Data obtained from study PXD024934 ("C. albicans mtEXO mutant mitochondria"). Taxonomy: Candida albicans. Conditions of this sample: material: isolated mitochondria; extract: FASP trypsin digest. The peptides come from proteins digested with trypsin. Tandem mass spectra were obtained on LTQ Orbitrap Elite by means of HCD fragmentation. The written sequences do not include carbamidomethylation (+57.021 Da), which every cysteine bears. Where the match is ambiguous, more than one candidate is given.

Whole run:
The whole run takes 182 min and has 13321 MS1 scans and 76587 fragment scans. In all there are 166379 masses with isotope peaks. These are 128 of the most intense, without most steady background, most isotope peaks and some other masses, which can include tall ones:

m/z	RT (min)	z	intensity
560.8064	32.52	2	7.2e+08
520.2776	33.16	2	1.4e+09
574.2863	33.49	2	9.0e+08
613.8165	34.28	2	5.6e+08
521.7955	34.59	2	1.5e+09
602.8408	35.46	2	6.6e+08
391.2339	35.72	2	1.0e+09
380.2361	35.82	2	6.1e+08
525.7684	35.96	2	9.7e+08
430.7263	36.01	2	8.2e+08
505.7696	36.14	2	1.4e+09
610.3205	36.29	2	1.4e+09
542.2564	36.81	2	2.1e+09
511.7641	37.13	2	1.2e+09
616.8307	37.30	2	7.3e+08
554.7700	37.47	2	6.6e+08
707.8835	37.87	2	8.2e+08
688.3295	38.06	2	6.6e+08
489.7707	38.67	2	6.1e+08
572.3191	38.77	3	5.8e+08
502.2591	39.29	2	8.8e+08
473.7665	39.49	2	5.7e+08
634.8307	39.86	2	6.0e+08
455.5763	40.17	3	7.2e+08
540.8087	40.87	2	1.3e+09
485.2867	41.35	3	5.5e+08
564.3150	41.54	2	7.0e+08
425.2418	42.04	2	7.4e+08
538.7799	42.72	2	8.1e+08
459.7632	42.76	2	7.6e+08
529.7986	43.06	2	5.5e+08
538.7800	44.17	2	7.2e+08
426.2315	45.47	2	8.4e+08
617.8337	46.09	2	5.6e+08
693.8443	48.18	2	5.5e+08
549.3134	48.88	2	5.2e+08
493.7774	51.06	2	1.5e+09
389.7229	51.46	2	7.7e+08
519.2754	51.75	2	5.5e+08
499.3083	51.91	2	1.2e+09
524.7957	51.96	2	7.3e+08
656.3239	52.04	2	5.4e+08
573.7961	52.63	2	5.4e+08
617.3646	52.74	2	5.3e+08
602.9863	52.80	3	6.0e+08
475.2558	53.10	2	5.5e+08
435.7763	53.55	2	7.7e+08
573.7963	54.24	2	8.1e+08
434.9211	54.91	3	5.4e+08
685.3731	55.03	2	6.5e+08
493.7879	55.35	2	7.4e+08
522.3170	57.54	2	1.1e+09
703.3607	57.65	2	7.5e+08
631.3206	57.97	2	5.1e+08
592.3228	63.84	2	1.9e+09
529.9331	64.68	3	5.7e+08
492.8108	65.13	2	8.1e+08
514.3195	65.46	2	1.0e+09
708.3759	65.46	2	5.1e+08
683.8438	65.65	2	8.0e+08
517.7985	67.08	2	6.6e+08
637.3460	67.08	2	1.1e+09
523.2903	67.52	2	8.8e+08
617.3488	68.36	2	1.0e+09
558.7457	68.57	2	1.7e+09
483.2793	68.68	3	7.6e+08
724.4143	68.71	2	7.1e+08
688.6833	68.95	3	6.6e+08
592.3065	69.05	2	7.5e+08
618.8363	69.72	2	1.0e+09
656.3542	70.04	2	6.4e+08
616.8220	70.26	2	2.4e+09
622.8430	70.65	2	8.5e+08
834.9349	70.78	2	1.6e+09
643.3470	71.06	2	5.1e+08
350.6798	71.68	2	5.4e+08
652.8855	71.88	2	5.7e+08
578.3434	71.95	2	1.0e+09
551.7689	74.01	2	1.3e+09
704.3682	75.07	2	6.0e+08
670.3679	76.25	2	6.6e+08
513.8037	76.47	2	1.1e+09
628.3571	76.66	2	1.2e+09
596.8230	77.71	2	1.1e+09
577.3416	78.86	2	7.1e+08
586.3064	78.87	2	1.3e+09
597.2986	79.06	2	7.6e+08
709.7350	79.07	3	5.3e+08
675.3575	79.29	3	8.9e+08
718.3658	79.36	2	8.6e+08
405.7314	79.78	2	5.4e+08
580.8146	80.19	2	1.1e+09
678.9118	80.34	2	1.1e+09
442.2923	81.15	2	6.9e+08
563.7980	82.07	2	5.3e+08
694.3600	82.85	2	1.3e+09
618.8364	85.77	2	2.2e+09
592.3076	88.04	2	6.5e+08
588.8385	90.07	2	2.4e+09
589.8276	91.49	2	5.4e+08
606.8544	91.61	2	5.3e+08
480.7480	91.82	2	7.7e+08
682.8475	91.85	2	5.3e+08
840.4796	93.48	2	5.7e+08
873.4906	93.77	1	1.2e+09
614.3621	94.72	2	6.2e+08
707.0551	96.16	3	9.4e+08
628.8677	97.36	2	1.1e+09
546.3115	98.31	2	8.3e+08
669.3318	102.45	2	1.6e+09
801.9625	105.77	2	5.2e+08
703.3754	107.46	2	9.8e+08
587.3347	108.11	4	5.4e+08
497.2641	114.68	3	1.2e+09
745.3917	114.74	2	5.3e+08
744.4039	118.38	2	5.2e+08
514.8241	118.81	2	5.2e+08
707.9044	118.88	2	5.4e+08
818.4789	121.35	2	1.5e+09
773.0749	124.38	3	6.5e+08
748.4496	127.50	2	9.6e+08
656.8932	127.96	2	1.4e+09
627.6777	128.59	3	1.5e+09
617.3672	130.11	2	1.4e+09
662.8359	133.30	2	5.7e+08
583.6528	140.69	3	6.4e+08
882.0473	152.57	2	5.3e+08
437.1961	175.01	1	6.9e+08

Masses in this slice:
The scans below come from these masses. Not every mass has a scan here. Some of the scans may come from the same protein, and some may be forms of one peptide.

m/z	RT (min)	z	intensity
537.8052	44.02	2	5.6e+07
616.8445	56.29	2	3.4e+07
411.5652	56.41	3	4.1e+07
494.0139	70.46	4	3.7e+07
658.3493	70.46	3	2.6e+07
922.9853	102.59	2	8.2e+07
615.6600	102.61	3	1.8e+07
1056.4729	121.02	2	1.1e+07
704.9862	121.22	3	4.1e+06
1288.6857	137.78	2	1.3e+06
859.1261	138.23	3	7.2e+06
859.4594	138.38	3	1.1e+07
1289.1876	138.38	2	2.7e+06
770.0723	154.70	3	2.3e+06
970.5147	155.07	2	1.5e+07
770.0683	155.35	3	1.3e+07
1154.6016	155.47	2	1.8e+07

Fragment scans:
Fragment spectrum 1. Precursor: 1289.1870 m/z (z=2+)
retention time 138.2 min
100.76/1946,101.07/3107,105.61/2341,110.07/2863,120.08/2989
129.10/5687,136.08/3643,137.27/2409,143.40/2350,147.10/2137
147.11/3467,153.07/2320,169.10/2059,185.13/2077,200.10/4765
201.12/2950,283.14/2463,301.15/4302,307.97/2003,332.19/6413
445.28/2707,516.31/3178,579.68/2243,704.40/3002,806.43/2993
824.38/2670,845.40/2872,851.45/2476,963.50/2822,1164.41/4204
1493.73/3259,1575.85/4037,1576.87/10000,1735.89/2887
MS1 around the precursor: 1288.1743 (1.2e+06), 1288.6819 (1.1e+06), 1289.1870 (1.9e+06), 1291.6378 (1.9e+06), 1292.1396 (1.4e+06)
Candidate: AQTINNTEKPWLQSIFSTAINAK with an M+2 precursor 85%
Protein: a variant or close relative of Medium-chain fatty acid-CoA ligase (FAA21, A0A1D8PJI7)
Ions assigned:
y3 332.19
y1-H2O 129.10
b2 200.10
b3 301.15
y14 1575.85
y1 147.11
y5 516.31
immonium Q 101.07
y7 704.40
b14++ 806.43
immonium F 120.08
y2-NH3 201.12
y4 445.28
b3-H2O 283.14
internal AI 185.13

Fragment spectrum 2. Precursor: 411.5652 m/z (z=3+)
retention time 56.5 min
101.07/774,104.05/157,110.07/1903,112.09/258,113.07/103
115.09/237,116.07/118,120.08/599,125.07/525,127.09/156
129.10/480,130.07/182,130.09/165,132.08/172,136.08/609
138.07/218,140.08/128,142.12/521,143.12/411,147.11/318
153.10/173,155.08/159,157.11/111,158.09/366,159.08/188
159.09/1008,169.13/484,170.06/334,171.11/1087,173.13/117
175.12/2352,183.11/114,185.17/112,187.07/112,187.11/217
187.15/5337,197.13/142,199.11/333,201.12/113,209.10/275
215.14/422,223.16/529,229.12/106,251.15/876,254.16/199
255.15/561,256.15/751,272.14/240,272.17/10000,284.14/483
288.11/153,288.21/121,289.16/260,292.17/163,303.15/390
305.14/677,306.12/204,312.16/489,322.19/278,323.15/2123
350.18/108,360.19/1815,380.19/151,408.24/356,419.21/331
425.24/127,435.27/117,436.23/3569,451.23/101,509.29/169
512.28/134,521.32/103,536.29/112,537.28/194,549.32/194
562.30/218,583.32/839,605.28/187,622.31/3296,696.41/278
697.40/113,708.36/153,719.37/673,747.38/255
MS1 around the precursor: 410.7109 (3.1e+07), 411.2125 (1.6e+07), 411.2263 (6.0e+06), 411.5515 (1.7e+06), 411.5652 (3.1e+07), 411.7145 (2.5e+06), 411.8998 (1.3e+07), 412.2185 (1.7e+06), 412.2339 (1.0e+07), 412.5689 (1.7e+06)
Candidate: TINAHLPVDPR 99%
Protein: Medium-chain fatty acid-CoA ligase (FAA21, A0A1D8PJI7)
Ions assigned:
y2 272.17
a2 187.15
internal INAH 436.23
y1 175.12
internal NAH 323.15
immonium H 110.07
internal HL 251.15
y5 583.32
y2-NH3 255.15
internal HL-CO 223.16
b3-NH3 312.16
b2 215.14
y1-NH3 158.09
internal AHL 322.19
y6 696.41
internal AH 209.10
immonium R-NH3 112.09
y2-H2O 254.16
b5 537.28
a5 509.29
y5++ 292.17
b2-H2O 197.13
internal LPVD 425.24
y1-H2O 157.11

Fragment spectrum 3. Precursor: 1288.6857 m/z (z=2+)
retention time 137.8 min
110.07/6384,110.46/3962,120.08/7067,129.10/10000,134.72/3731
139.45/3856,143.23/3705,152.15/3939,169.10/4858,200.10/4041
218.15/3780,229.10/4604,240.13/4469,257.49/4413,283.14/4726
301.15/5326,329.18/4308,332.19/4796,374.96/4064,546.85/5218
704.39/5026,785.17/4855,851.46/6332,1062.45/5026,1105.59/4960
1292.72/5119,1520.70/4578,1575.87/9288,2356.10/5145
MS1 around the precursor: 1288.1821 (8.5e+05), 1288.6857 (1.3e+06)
Candidate: AQTINNTEKPWLQSIFSTAINAK with an M+1 precursor 85%
Protein: a variant or close relative of Medium-chain fatty acid-CoA ligase (FAA21, A0A1D8PJI7)
Ions assigned:
y1-H2O 129.10
y14 1575.87
immonium F 120.08
y8 851.46
b3 301.15
y12 1292.72
y7 704.39
y3 332.19
b3-H2O 283.14
internal TIN 329.18
b2 200.10
y2 218.15

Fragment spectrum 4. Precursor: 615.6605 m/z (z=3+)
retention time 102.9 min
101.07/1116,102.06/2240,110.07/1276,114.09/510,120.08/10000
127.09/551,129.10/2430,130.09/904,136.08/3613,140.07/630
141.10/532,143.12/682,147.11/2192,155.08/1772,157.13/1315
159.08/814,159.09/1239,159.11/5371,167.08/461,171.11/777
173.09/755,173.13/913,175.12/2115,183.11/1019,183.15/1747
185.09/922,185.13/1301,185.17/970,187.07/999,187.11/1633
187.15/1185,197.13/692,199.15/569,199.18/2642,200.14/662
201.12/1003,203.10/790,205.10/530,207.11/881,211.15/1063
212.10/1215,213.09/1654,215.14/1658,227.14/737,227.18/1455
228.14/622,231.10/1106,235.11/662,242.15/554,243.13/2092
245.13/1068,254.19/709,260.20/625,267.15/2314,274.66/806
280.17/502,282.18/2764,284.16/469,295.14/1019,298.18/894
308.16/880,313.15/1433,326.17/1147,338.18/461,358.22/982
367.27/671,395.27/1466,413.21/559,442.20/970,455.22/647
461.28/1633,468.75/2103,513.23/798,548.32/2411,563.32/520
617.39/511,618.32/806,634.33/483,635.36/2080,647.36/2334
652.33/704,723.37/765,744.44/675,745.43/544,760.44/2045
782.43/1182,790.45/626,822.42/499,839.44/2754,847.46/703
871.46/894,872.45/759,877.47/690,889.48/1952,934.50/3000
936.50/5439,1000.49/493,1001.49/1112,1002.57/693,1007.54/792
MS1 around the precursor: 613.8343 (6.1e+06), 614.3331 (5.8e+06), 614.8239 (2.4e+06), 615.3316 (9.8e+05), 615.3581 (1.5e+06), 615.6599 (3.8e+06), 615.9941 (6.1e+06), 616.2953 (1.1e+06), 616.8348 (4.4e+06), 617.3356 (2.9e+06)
Candidate: SVPLPNTEAPGFSPIYR 99%
Protein: Medium-chain fatty acid-CoA ligase (FAA21, A0A1D8PJI7)
Ions assigned:
immonium F 120.08
y8 936.50
a2 159.11
immonium Y 136.08
y7 839.44
y4 548.32
immonium E 102.06
y1 175.12
y8++ 468.75
y5 635.36
b2 187.11
internal PNT 313.15
y6 782.43
internal PNT-H2O 295.14
internal PNTE 442.20
internal SPI 298.18
y4++ 274.66
y5-NH3 618.32
y9 1007.54
internal PLPNTE 652.33
internal SPI-H2O 280.17
y7-NH3 822.42
b3 284.16
y2 338.18

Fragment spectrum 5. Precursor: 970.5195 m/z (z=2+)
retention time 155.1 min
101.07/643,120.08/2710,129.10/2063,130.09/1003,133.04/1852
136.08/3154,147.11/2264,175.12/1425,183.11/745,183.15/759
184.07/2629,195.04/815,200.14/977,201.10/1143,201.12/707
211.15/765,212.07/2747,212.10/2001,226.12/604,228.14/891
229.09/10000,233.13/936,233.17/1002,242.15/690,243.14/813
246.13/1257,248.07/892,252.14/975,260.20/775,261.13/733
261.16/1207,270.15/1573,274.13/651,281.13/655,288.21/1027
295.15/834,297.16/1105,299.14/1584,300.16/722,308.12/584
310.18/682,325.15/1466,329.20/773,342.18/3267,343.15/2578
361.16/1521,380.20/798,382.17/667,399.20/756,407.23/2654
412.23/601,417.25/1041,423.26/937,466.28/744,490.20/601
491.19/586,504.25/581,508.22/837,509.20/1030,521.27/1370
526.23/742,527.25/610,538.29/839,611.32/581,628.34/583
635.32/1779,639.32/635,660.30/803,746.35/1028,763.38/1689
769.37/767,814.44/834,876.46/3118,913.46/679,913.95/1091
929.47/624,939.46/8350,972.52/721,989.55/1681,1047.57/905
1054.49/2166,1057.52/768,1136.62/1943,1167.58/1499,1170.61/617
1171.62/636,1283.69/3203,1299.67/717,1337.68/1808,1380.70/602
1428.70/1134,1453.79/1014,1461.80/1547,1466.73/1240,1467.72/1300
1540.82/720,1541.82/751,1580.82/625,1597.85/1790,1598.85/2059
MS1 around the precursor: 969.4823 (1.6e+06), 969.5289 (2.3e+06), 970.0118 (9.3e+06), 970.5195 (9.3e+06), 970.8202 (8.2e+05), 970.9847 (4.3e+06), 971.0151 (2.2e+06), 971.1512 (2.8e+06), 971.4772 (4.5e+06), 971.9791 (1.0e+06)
Candidate: NNLGSGIFFILQNNPYK with an M+1 precursor 99%
Protein: Medium-chain fatty acid-CoA ligase (FAA21, A0A1D8PJI7)
Ions assigned:
b2 229.09
b3 342.18
y10 1283.69
immonium Y 136.08
y7 876.46
b2-NH3 212.07
immonium F 120.08
y3 407.23
y1 147.11
y1-H2O 129.10
y14 isotope 1598.85
internal NP 212.10
y9 1136.62
y14 1597.85
y5 635.32
y6 763.38
y8 989.55
b3-NH3 325.15
y4 521.27
internal IF 261.16
a2 201.10
y6-NH3 746.35
y12 1453.79
y1-NH3 130.09
internal IF-CO 233.17
internal NL-CO 200.14
internal PY-CO 233.13
internal NL 228.14
internal FF 295.15
b4 399.20
y13 isotope 1541.82
b6-NH3 526.23
internal PY 261.13
y8-NH3 972.52
y13 1540.82
internal LQ 242.15
y2 310.18
b4-NH3 382.17
immonium Q 101.07
b7-NH3 639.32
y14-NH3 1580.82
y4-NH3 504.25

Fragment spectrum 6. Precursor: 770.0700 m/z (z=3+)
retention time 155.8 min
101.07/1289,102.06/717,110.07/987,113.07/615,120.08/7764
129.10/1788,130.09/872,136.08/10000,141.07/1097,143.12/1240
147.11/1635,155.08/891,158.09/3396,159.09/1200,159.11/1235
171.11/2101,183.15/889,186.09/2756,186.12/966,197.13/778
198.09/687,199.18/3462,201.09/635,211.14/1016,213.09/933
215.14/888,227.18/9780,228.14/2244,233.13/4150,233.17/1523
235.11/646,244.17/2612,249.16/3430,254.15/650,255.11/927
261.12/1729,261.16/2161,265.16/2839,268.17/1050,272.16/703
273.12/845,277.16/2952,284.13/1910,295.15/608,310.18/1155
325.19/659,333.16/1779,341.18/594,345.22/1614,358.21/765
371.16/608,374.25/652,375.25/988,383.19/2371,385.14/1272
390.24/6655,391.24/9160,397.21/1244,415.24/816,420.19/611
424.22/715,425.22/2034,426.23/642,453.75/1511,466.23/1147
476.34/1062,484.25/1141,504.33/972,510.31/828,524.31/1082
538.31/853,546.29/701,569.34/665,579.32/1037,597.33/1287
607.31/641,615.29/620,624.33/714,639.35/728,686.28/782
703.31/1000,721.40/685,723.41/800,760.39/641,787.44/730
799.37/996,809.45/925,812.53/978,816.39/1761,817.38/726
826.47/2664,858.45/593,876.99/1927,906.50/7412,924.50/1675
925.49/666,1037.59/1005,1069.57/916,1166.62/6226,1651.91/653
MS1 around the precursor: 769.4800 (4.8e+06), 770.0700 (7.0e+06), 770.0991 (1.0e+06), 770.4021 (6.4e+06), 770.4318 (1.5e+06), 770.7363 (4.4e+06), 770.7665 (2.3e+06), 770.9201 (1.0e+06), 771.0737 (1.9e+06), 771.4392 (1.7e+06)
Candidate: NAFSPDALLNVPYPGLDTLYK 99%
Protein: Medium-chain fatty acid-CoA ligase (FAA21, A0A1D8PJI7)
Ions assigned:
immonium Y 136.08
immonium F 120.08
y8 906.50
y10 1166.62
a2 158.09
b2 186.09
internal PGLD 383.19
internal PDA 284.13
y1-H2O 129.10
b3 333.16
b8 816.39
y1 147.11
y8++ 453.75
internal PGLDTL 597.33
internal PDAL 397.21
y2 310.18
y4 524.31
internal PGL 268.17
b7 703.31
b8-NH3 799.37
y7 809.45
y9 1069.57
y1-NH3 130.09
b7-NH3 686.28
b4 420.19
internal SPDA 371.16

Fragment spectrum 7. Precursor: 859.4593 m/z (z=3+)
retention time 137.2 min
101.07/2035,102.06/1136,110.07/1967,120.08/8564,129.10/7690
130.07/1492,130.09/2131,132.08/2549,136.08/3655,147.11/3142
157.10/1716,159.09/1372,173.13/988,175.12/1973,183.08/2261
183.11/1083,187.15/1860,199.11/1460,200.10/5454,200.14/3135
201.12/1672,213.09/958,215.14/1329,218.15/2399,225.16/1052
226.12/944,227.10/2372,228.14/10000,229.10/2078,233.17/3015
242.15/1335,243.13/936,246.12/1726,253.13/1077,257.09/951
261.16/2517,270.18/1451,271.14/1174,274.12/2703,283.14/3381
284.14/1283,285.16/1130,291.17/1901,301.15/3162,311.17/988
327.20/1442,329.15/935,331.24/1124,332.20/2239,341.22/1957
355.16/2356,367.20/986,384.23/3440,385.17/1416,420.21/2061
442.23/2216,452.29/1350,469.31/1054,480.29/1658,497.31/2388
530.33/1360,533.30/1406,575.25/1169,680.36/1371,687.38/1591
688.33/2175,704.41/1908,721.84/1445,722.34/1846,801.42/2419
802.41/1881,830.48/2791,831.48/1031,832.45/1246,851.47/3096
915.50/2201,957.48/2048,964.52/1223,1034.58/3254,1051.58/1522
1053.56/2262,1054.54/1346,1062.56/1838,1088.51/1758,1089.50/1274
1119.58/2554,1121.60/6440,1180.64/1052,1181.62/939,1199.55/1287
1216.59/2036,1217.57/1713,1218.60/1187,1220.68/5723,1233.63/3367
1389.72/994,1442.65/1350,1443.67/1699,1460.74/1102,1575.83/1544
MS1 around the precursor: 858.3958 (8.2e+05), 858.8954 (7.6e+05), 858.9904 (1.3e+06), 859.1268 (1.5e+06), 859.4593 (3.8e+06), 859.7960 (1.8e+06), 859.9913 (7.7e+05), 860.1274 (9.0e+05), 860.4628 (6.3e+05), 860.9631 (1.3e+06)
Candidate: AQTINNTEKPWLQSIFSTAINAK with an M+1 precursor 65%; alternatively AQTINNTEKPWLQ(+0.98)SIFSTAINAK 15%
A deamidated peptide is hard to tell from a heavier isotope of the unmodified one.
Protein: a variant or close relative of Medium-chain fatty acid-CoA ligase (FAA21, A0A1D8PJI7), if the peptide is right
Ions assigned (best match):
immonium F 120.08
y1-H2O 129.10
b2 200.10
b3-H2O 283.14
b3 301.15
y1 147.11
y2-H2O 200.14
y8 851.47
y2 218.15
b2-NH3 183.08
y3 332.20
y1-NH3 130.09
immonium Q 101.07
y2-NH3 201.12
y7-NH3 687.38
y10 1051.58
immonium W 159.09
immonium E 102.06

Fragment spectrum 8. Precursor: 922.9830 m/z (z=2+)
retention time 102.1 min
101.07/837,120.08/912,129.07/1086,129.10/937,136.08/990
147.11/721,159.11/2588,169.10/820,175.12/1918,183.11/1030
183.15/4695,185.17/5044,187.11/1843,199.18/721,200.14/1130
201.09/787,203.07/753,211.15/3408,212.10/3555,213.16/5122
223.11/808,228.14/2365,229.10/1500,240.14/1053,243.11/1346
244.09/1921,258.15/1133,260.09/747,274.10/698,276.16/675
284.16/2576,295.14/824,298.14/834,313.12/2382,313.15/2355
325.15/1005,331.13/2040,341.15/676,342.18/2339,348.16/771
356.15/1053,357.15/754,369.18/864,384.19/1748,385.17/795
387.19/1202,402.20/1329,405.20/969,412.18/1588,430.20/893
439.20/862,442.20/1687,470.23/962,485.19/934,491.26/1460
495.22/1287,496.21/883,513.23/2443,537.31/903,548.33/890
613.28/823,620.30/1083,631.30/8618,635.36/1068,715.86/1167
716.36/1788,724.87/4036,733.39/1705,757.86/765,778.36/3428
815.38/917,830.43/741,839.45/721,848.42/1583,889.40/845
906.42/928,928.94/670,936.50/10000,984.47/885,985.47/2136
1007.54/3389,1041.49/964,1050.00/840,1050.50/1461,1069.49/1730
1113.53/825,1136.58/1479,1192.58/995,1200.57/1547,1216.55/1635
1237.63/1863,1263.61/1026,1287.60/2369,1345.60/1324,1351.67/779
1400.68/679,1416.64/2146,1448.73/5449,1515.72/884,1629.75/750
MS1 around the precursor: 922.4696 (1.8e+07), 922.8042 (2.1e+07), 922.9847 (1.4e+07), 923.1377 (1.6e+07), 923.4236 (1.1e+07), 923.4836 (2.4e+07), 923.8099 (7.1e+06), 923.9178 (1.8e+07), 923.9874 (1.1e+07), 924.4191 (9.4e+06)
Same neutral mass as scan 4, at another charge. Recurring here: that scan's b2, b3, y1, y4, y5, y7, y8 and y9.
Candidate: SVPLPNTEAPGFSPIYR 99%
Protein: Medium-chain fatty acid-CoA ligase (FAA21, A0A1D8PJI7)
Ions assigned:
y8 936.50
y13 1448.73
y13++ 724.87
y9 1007.54
a2 159.11
b3 284.16
internal PNTEA 513.23
internal PNT 313.15
y1 175.12
y11 1237.63
b2 187.11
y13-H2O++ isotope 716.36
internal PNTE 442.20
y10 1136.58
y13-H2O++ 715.86
y5 635.36
immonium Y 136.08
immonium F 120.08
y4 548.33
internal EAP 298.14
internal PNT-H2O 295.14
b2-H2O 169.10
y12 1351.67
y7 839.45
Probably mixed in: AGDSVAEFYQFPEEEK/2 at m/z 923.42, with b2 129.07, y1 147.11, b3 244.09, y2 276.16, b4 331.13, y3 405.20, b5 430.20, y5 631.30, y6 778.36, y7 906.42, y8 1069.49, y9 1216.55, y10 1345.60, y11 1416.64, y12 1515.72

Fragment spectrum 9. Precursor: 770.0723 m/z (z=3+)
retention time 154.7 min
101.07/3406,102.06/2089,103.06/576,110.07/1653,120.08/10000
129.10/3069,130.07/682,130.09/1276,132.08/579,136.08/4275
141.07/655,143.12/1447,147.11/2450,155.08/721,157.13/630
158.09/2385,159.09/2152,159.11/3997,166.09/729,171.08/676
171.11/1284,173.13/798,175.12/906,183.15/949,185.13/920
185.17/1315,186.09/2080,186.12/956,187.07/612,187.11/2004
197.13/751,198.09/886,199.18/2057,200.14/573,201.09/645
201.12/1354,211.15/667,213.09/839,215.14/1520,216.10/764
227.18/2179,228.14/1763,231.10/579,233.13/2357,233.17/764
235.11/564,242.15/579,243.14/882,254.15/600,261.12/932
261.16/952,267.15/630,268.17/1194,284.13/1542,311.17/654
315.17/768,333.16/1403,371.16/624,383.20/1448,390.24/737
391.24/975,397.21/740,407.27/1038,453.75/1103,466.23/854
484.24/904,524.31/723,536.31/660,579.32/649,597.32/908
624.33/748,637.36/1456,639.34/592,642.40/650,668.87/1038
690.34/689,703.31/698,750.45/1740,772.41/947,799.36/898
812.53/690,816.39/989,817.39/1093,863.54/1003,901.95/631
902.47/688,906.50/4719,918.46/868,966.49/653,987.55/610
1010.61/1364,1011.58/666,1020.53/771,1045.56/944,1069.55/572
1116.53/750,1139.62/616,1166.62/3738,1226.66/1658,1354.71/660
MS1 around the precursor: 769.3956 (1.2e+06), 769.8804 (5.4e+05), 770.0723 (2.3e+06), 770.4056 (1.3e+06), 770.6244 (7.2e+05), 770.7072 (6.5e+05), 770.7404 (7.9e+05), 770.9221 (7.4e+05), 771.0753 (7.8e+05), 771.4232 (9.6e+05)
The same precursor as scan 6. The peaks in common include that scan's b3, b7, b8, y1, y4, y8, y8++ and y10.
Candidate: NAFSPDALLNVPYPGLDTLYK 99%
Protein: Medium-chain fatty acid-CoA ligase (FAA21, A0A1D8PJI7)
Ions assigned:
immonium F 120.08
y8 906.50
immonium Y 136.08
y10 1166.62
y1-H2O 129.10
y1 147.11
a2 158.09
b2 186.09
internal PDA 284.13
internal PGLD 383.20
b3 333.16
y1-NH3 130.09
internal PGL 268.17
y8++ 453.75
b8 816.39
internal PGLDTL 597.32
internal PGLDT 484.24
b8-NH3 799.36
y11-H2O++ 624.33
internal PDAL 397.21
y4 524.31
b7 703.31
internal NVP 311.17
internal SPDA 371.16
y5 639.34
Probably mixed in: SVQSEFILTEFLK/2 at m/z 770.92, with b2 187.11, b3 315.17, y3 407.27, y4 536.31, y5 637.36, y6 750.45

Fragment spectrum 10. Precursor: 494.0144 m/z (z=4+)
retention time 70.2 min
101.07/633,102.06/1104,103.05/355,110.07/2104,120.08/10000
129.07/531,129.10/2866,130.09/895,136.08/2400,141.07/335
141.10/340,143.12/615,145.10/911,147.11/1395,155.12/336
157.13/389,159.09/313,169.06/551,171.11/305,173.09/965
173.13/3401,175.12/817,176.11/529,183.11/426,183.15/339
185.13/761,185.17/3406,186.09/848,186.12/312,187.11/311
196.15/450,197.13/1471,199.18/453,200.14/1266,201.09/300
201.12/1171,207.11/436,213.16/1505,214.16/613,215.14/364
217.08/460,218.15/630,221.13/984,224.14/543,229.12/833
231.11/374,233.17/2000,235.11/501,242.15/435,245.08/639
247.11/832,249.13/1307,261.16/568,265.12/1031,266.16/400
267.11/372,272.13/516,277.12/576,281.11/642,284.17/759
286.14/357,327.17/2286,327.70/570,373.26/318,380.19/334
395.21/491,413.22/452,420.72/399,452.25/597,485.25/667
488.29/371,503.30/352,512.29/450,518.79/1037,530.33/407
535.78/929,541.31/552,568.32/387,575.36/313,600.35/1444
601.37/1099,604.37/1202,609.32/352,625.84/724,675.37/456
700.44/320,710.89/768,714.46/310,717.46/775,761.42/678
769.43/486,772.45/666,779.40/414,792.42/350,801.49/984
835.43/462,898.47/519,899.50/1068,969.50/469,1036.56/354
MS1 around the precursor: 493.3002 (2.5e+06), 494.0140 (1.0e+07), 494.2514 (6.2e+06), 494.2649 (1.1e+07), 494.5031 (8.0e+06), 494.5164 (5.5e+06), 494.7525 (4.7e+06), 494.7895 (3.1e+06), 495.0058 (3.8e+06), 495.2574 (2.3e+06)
Candidate: LFEYAVDVHGNKPALGSR 99%
Protein: Medium-chain fatty acid-CoA ligase (FAA21, A0A1D8PJI7)
Ions assigned:
immonium F 120.08
immonium Y 136.08
immonium H 110.07
a2 233.17
y6 600.35
immonium E 102.06
y9 899.50
y10++ 518.79
y1 175.12
y14++ 710.89
y12++ 625.84
b2 261.16
y13++ 675.37
y11++ 568.32
internal AVD 286.14
y5 503.30
y15++ 792.42
Probably mixed in: QLIDEGTFTAEDIKEHK/4 at m/z 494.25, with y1 147.11, b2 242.15, y2 284.17, y3 413.22, y4 541.31, y6 769.43, y7 898.47, y8 969.50

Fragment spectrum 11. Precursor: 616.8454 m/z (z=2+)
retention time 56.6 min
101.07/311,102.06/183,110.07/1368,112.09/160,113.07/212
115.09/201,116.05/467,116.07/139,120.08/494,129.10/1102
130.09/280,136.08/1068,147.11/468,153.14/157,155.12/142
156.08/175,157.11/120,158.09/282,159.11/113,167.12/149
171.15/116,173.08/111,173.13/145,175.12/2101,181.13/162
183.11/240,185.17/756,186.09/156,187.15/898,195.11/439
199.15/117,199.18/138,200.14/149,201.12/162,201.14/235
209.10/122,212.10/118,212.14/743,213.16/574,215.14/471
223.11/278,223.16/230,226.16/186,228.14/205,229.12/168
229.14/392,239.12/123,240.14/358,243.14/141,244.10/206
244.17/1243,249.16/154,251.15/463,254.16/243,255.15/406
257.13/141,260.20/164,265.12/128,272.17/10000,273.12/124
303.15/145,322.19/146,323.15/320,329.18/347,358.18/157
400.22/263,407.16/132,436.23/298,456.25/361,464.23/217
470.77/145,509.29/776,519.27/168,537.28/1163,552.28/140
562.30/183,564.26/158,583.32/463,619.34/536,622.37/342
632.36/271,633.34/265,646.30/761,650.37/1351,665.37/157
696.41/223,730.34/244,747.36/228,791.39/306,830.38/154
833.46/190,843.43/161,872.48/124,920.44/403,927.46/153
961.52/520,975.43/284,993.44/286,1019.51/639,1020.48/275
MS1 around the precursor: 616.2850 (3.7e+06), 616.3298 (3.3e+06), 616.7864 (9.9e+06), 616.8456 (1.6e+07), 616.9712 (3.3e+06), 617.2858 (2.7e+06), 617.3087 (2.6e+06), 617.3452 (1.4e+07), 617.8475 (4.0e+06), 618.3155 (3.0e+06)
Same neutral mass as scan 2, at another charge and at about the same time. Shared peaks include scan 2's b2, b5, y1, y2, y5 and y6.
Candidate: TINAHLPVDPR 99%
Protein: Medium-chain fatty acid-CoA ligase (FAA21, A0A1D8PJI7)
Ions assigned:
y2 272.17
y1 175.12
immonium H 110.07
b6 650.37
b5 537.28
a2 187.15
a5 509.29
b9 961.52
b2 215.14
internal HL 251.15
y5 583.32
y2-NH3 255.15
b3 329.18
a6 622.37
internal NAH 323.15
internal INAH 436.23
y1-NH3 158.09
b6-H2O 632.36
b6-NH3 633.34
b4 400.22
y2-H2O 254.16
internal HL-CO 223.16
y6 696.41
internal IN 228.14
y7 833.46
b5-H2O 519.27
immonium R-NH3 112.09
internal NA 186.09
internal IN-CO 200.14
internal AHL 322.19
internal AH 209.10
y1-H2O 157.11

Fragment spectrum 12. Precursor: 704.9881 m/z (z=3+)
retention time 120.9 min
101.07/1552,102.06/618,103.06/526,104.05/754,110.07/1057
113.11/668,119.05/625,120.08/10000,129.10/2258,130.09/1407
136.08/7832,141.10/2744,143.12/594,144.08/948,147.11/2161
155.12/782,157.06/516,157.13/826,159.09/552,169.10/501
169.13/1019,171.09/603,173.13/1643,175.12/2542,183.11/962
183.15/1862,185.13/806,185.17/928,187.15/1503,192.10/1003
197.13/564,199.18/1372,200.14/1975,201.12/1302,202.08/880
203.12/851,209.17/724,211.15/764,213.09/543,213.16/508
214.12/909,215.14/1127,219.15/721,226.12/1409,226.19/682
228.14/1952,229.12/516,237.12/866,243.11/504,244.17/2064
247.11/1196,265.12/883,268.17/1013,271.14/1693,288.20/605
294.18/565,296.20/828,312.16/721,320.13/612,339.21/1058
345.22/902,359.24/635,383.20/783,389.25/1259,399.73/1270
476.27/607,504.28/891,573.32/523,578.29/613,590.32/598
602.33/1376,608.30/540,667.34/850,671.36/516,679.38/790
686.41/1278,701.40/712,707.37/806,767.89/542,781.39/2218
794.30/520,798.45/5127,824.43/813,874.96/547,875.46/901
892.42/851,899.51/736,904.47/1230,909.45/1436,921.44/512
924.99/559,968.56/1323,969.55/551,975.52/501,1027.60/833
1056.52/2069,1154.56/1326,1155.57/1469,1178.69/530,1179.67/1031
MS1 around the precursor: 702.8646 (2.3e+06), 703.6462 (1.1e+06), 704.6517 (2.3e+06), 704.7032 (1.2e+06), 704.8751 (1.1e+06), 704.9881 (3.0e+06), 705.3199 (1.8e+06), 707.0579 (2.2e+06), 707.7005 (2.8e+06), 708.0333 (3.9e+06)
Candidate: NSDGTFGDYVFQNYDTIR with an M+1 precursor 99%
Protein: Medium-chain fatty acid-CoA ligase (FAA21, A0A1D8PJI7)
Ions assigned:
immonium F 120.08
immonium Y 136.08
y1 175.12
y6 781.39
y8 1056.52
immonium Q 101.07
y9 1155.57
y7 909.45
y3 389.25
y4 504.28
b2 202.08
y7-NH3 892.42
y5 667.34
y9++ 578.29
internal FGD 320.13
y2 288.20
b8 794.30

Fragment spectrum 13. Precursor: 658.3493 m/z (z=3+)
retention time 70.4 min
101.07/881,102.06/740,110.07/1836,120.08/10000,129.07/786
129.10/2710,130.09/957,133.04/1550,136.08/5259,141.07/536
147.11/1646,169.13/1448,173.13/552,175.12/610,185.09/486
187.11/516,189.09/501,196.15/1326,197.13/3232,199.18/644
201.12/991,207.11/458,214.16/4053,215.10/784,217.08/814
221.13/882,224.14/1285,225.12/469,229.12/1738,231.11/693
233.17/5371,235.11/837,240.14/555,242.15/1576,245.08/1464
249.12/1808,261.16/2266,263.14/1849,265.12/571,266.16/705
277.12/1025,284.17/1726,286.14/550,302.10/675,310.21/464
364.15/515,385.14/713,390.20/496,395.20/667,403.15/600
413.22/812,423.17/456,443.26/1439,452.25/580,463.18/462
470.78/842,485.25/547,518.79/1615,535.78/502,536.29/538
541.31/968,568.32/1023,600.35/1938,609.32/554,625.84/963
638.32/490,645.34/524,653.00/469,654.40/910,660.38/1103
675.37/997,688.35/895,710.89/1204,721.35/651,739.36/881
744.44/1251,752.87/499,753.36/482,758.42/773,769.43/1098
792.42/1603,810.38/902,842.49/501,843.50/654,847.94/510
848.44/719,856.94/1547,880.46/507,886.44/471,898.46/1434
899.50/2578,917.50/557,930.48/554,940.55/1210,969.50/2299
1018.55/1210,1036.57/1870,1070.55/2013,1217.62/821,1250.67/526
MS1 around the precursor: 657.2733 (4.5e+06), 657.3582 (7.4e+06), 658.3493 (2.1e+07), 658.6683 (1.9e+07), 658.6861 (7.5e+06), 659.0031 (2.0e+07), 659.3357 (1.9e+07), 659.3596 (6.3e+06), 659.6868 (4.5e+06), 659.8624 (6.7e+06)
The same neutral mass as scan 10, in a different charge state and at about the same time. The peaks in common include that scan's y6, y9, y10++, y11++, y12++, y13++, y14++ and y15++.
Candidate: LFEYAVDVHGNKPALGSR 99%
Protein: Medium-chain fatty acid-CoA ligase (FAA21, A0A1D8PJI7)
Ions assigned:
immonium F 120.08
a2 233.17
immonium Y 136.08
y9 899.50
b2 261.16
y6 600.35
y10 1036.57
immonium H 110.07
y10++ 518.79
y15++ 792.42
y16++ 856.94
y14++ 710.89
y11++ 568.32
y13++ 675.37
y12++ 625.84
immonium E 102.06
y16-NH3++ 848.44
y1 175.12
y17++ 930.48
internal AVD 286.14
y12 1250.67
internal EYA 364.15
b16-NH3++ 847.94
y8 842.49
b3 390.20
Probably mixed in: QLIDEGTFTAEDIKEHK/3 at m/z 658.67, with y1 147.11, b2 242.15, y2 284.17, y3 413.22, y4 541.31, y5 654.40, y6 769.43, y7 898.46, y8 969.50, y9 1070.55, y10 1217.62

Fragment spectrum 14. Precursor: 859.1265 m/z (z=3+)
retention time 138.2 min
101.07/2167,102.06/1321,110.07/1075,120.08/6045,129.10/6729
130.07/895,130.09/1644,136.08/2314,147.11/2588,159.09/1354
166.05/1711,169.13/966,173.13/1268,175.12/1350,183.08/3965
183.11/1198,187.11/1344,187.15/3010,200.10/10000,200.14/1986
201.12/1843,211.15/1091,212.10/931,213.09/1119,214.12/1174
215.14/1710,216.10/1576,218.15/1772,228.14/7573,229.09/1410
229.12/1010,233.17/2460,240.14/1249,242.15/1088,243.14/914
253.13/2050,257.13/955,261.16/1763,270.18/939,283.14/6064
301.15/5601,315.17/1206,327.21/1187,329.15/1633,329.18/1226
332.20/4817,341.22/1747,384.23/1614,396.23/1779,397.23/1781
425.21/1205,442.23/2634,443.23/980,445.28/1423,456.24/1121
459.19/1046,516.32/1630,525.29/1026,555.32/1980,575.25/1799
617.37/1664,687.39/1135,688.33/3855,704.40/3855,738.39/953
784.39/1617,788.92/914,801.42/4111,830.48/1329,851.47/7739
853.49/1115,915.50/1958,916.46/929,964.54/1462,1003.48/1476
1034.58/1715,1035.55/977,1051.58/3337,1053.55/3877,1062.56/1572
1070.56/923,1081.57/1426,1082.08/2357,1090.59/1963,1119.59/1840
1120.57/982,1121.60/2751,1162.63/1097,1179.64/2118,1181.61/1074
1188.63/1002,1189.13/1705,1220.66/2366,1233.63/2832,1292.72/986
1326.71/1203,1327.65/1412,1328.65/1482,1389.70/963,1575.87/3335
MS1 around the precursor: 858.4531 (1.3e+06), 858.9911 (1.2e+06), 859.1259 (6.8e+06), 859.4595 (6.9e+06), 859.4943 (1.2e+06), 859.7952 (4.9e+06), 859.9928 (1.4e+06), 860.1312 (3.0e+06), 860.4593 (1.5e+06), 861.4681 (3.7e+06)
Candidate: AQTINNTEKPWLQSIFSTAINAK 99%
Protein: a variant or close relative of Medium-chain fatty acid-CoA ligase (FAA21, A0A1D8PJI7)
Ions assigned:
b2 200.10
y8 851.47
y1-H2O 129.10
b3-H2O 283.14
immonium F 120.08
b3 301.15
y3 332.20
b2-NH3 183.08
y7 704.40
y10 1051.58
y14 1575.87
y1 147.11
y19++ isotope 1082.08
immonium Q 101.07
y11 1179.64
y2-H2O 200.14
y2-NH3 201.12
internal PWL 397.23
b4-H2O 396.23
y2 218.15
y21++ isotope 1189.13
y6 617.37
y1-NH3 130.09
y5 516.32
y9 964.54
y19++ 1081.57
y4 445.28
immonium W 159.09
immonium E 102.06
internal TIN 329.18
y3-NH3 315.17
y11-NH3 1162.63
internal NNTE 459.19
internal PWLQ 525.29
y21++ 1188.63
y12 1292.72
internal TINN 443.23

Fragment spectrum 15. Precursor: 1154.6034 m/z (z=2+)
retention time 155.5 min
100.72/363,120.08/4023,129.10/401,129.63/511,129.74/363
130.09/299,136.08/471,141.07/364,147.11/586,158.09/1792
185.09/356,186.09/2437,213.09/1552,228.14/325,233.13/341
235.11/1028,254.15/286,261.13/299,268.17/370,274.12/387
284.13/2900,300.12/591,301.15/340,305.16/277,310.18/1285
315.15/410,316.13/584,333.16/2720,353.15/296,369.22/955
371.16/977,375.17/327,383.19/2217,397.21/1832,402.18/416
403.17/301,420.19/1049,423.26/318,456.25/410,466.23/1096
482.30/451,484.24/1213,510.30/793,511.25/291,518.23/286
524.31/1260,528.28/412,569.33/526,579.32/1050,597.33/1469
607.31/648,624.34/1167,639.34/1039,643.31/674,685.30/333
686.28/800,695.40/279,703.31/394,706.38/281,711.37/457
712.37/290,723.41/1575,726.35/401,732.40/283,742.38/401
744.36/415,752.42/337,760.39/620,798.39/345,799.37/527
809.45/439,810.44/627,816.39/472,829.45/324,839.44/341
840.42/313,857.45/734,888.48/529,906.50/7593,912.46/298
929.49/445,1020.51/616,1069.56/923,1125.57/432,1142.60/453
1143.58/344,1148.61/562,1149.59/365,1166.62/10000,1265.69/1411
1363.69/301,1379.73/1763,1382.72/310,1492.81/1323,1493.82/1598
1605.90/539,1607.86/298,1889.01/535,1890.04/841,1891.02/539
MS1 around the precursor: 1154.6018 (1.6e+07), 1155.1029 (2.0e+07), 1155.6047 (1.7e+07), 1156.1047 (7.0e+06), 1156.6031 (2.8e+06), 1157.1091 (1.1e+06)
The same neutral mass as scan 9, in a different charge state. Shared peaks include scan 9's b3, b7, b8, y1, y4, y5, y8 and y10.
Candidate: NAFSPDALLNVPYPGLDTLYK 99%
Protein: Medium-chain fatty acid-CoA ligase (FAA21, A0A1D8PJI7)
Ions assigned:
y10 1166.62
y8 906.50
immonium F 120.08
internal PDA 284.13
b3 333.16
b2 186.09
internal PGLD 383.19
internal PDAL 397.21
a2 158.09
y12 1379.73
y13 isotope 1493.82
internal PD 213.09
internal PGLDTL 597.33
y11 1265.69
y13 1492.81
y2 310.18
y4 524.31
internal PGLDT 484.24
y11-H2O++ 624.34
b4 420.19
y5 639.34
internal FS 235.11
internal SPDA 371.16
y9 1069.56
b7-NH3 686.28
internal PDALL 510.30
internal PYPGLD 643.31
internal SPD 300.12
y1 147.11
b3-NH3 316.13
y10-H2O 1148.61
y14 1605.90
y17 1889.01
y8-H2O 888.48
b8-NH3 799.37
b8 816.39
immonium Y 136.08
b11 1142.60
y7 809.45
b11-NH3 1125.57
b4-H2O 402.18
internal PYPGL 528.28
b3-H2O 315.15
y1-H2O 129.10
b7 703.31
internal PGL 268.17
y10-NH3 1149.59
internal SP 185.09
b8-H2O 798.39
internal PY-CO 233.13
y6 752.42
b7-H2O 685.30
internal LN 228.14
y3 423.26
b4-NH3 403.17
internal PY 261.13
y1-NH3 130.09
b9-NH3 912.46
a3 305.16

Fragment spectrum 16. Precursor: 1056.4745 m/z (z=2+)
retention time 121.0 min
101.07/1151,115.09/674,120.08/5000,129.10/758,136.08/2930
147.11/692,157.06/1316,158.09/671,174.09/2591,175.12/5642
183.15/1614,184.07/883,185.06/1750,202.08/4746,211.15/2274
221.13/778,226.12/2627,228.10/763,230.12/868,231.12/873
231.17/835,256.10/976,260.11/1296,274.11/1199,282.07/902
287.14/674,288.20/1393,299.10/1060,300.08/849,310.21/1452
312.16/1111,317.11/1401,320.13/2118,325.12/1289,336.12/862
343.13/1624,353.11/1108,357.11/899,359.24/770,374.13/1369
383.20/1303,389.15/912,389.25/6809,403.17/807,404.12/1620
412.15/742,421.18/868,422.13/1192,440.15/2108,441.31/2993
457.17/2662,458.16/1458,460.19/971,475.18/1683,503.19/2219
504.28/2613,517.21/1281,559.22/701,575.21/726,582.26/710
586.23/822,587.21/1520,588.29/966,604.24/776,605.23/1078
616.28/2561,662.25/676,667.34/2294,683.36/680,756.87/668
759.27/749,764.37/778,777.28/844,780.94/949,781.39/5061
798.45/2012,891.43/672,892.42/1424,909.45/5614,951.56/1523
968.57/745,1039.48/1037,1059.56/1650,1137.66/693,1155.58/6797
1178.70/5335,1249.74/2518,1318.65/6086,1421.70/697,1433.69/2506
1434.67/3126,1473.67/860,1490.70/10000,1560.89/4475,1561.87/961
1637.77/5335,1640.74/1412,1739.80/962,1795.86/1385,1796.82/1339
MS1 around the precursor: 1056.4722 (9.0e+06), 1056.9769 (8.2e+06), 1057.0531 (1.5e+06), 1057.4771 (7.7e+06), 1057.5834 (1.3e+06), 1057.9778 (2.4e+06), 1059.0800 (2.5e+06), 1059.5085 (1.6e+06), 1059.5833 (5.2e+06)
Candidate: NSDGTFGDYVFQNYDTIR 99%
Protein: Medium-chain fatty acid-CoA ligase (FAA21, A0A1D8PJI7)
Ions assigned:
y12 1490.70
y3 389.25
y9 1155.58
y10 1318.65
y1 175.12
y7 909.45
y13 1637.77
y6 781.39
immonium F 120.08
b2 202.08
immonium Y 136.08
b5-H2O 457.17
y4 504.28
a2 174.09
y11 1433.69
y5 667.34
internal FGD 320.13
b2-NH3 185.06
b5 475.18
y7-NH3 892.42
b3 317.11
y2 288.20
y15 1795.86
b4 374.13
internal DGT 274.11
immonium Q 101.07
b3-H2O 299.10
y8-NH3 1039.48
internal DGT-H2O 256.10
b4-NH3 357.11
b2-H2O 184.07
internal DGTF 421.18
internal GDY 336.12
y12-NH3 1473.67
b3-NH3 300.08
b8-NH3 777.28
y6-NH3 764.37
b6-H2O 604.24
b7-NH3 662.25
y7-H2O 891.43
y1-NH3 158.09

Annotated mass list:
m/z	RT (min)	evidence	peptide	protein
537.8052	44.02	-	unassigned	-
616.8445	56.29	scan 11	TINAHLPVDPR	FAA21
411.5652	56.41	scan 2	TINAHLPVDPR	FAA21
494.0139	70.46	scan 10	LFEYAVDVHGNKPALGSR	FAA21
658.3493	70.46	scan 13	LFEYAVDVHGNKPALGSR	FAA21
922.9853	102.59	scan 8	SVPLPNTEAPGFSPIYR	FAA21
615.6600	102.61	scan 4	SVPLPNTEAPGFSPIYR	FAA21
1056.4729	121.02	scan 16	NSDGTFGDYVFQNYDTIR	FAA21
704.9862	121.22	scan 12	NSDGTFGDYVFQNYDTIR with an M+1 precursor	FAA21
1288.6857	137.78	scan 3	AQTINNTEKPWLQSIFSTAINAK with an M+1 precursor	a variant or close relative of FAA21
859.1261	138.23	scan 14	AQTINNTEKPWLQSIFSTAINAK	a variant or close relative of FAA21
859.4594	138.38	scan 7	AQTINNTEKPWLQSIFSTAINAK with an M+1 precursor (uncertain)	a variant or close relative of FAA21, if the peptide is right
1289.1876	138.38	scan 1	AQTINNTEKPWLQSIFSTAINAK with an M+2 precursor	a variant or close relative of FAA21
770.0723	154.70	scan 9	NAFSPDALLNVPYPGLDTLYK	FAA21
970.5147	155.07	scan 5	NNLGSGIFFILQNNPYK with an M+1 precursor	FAA21
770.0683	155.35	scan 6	NAFSPDALLNVPYPGLDTLYK	FAA21
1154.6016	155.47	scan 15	NAFSPDALLNVPYPGLDTLYK	FAA21

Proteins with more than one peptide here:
- Scans 1, 2, 3, 4, 5, 6, 8, 9, 10, 11, 12, 13, 14, 15 and 16: 7 peptides of Medium-chain fatty acid-CoA ligase (FAA21, A0A1D8PJI7) or of its close relatives. Scan 7 may belong here too.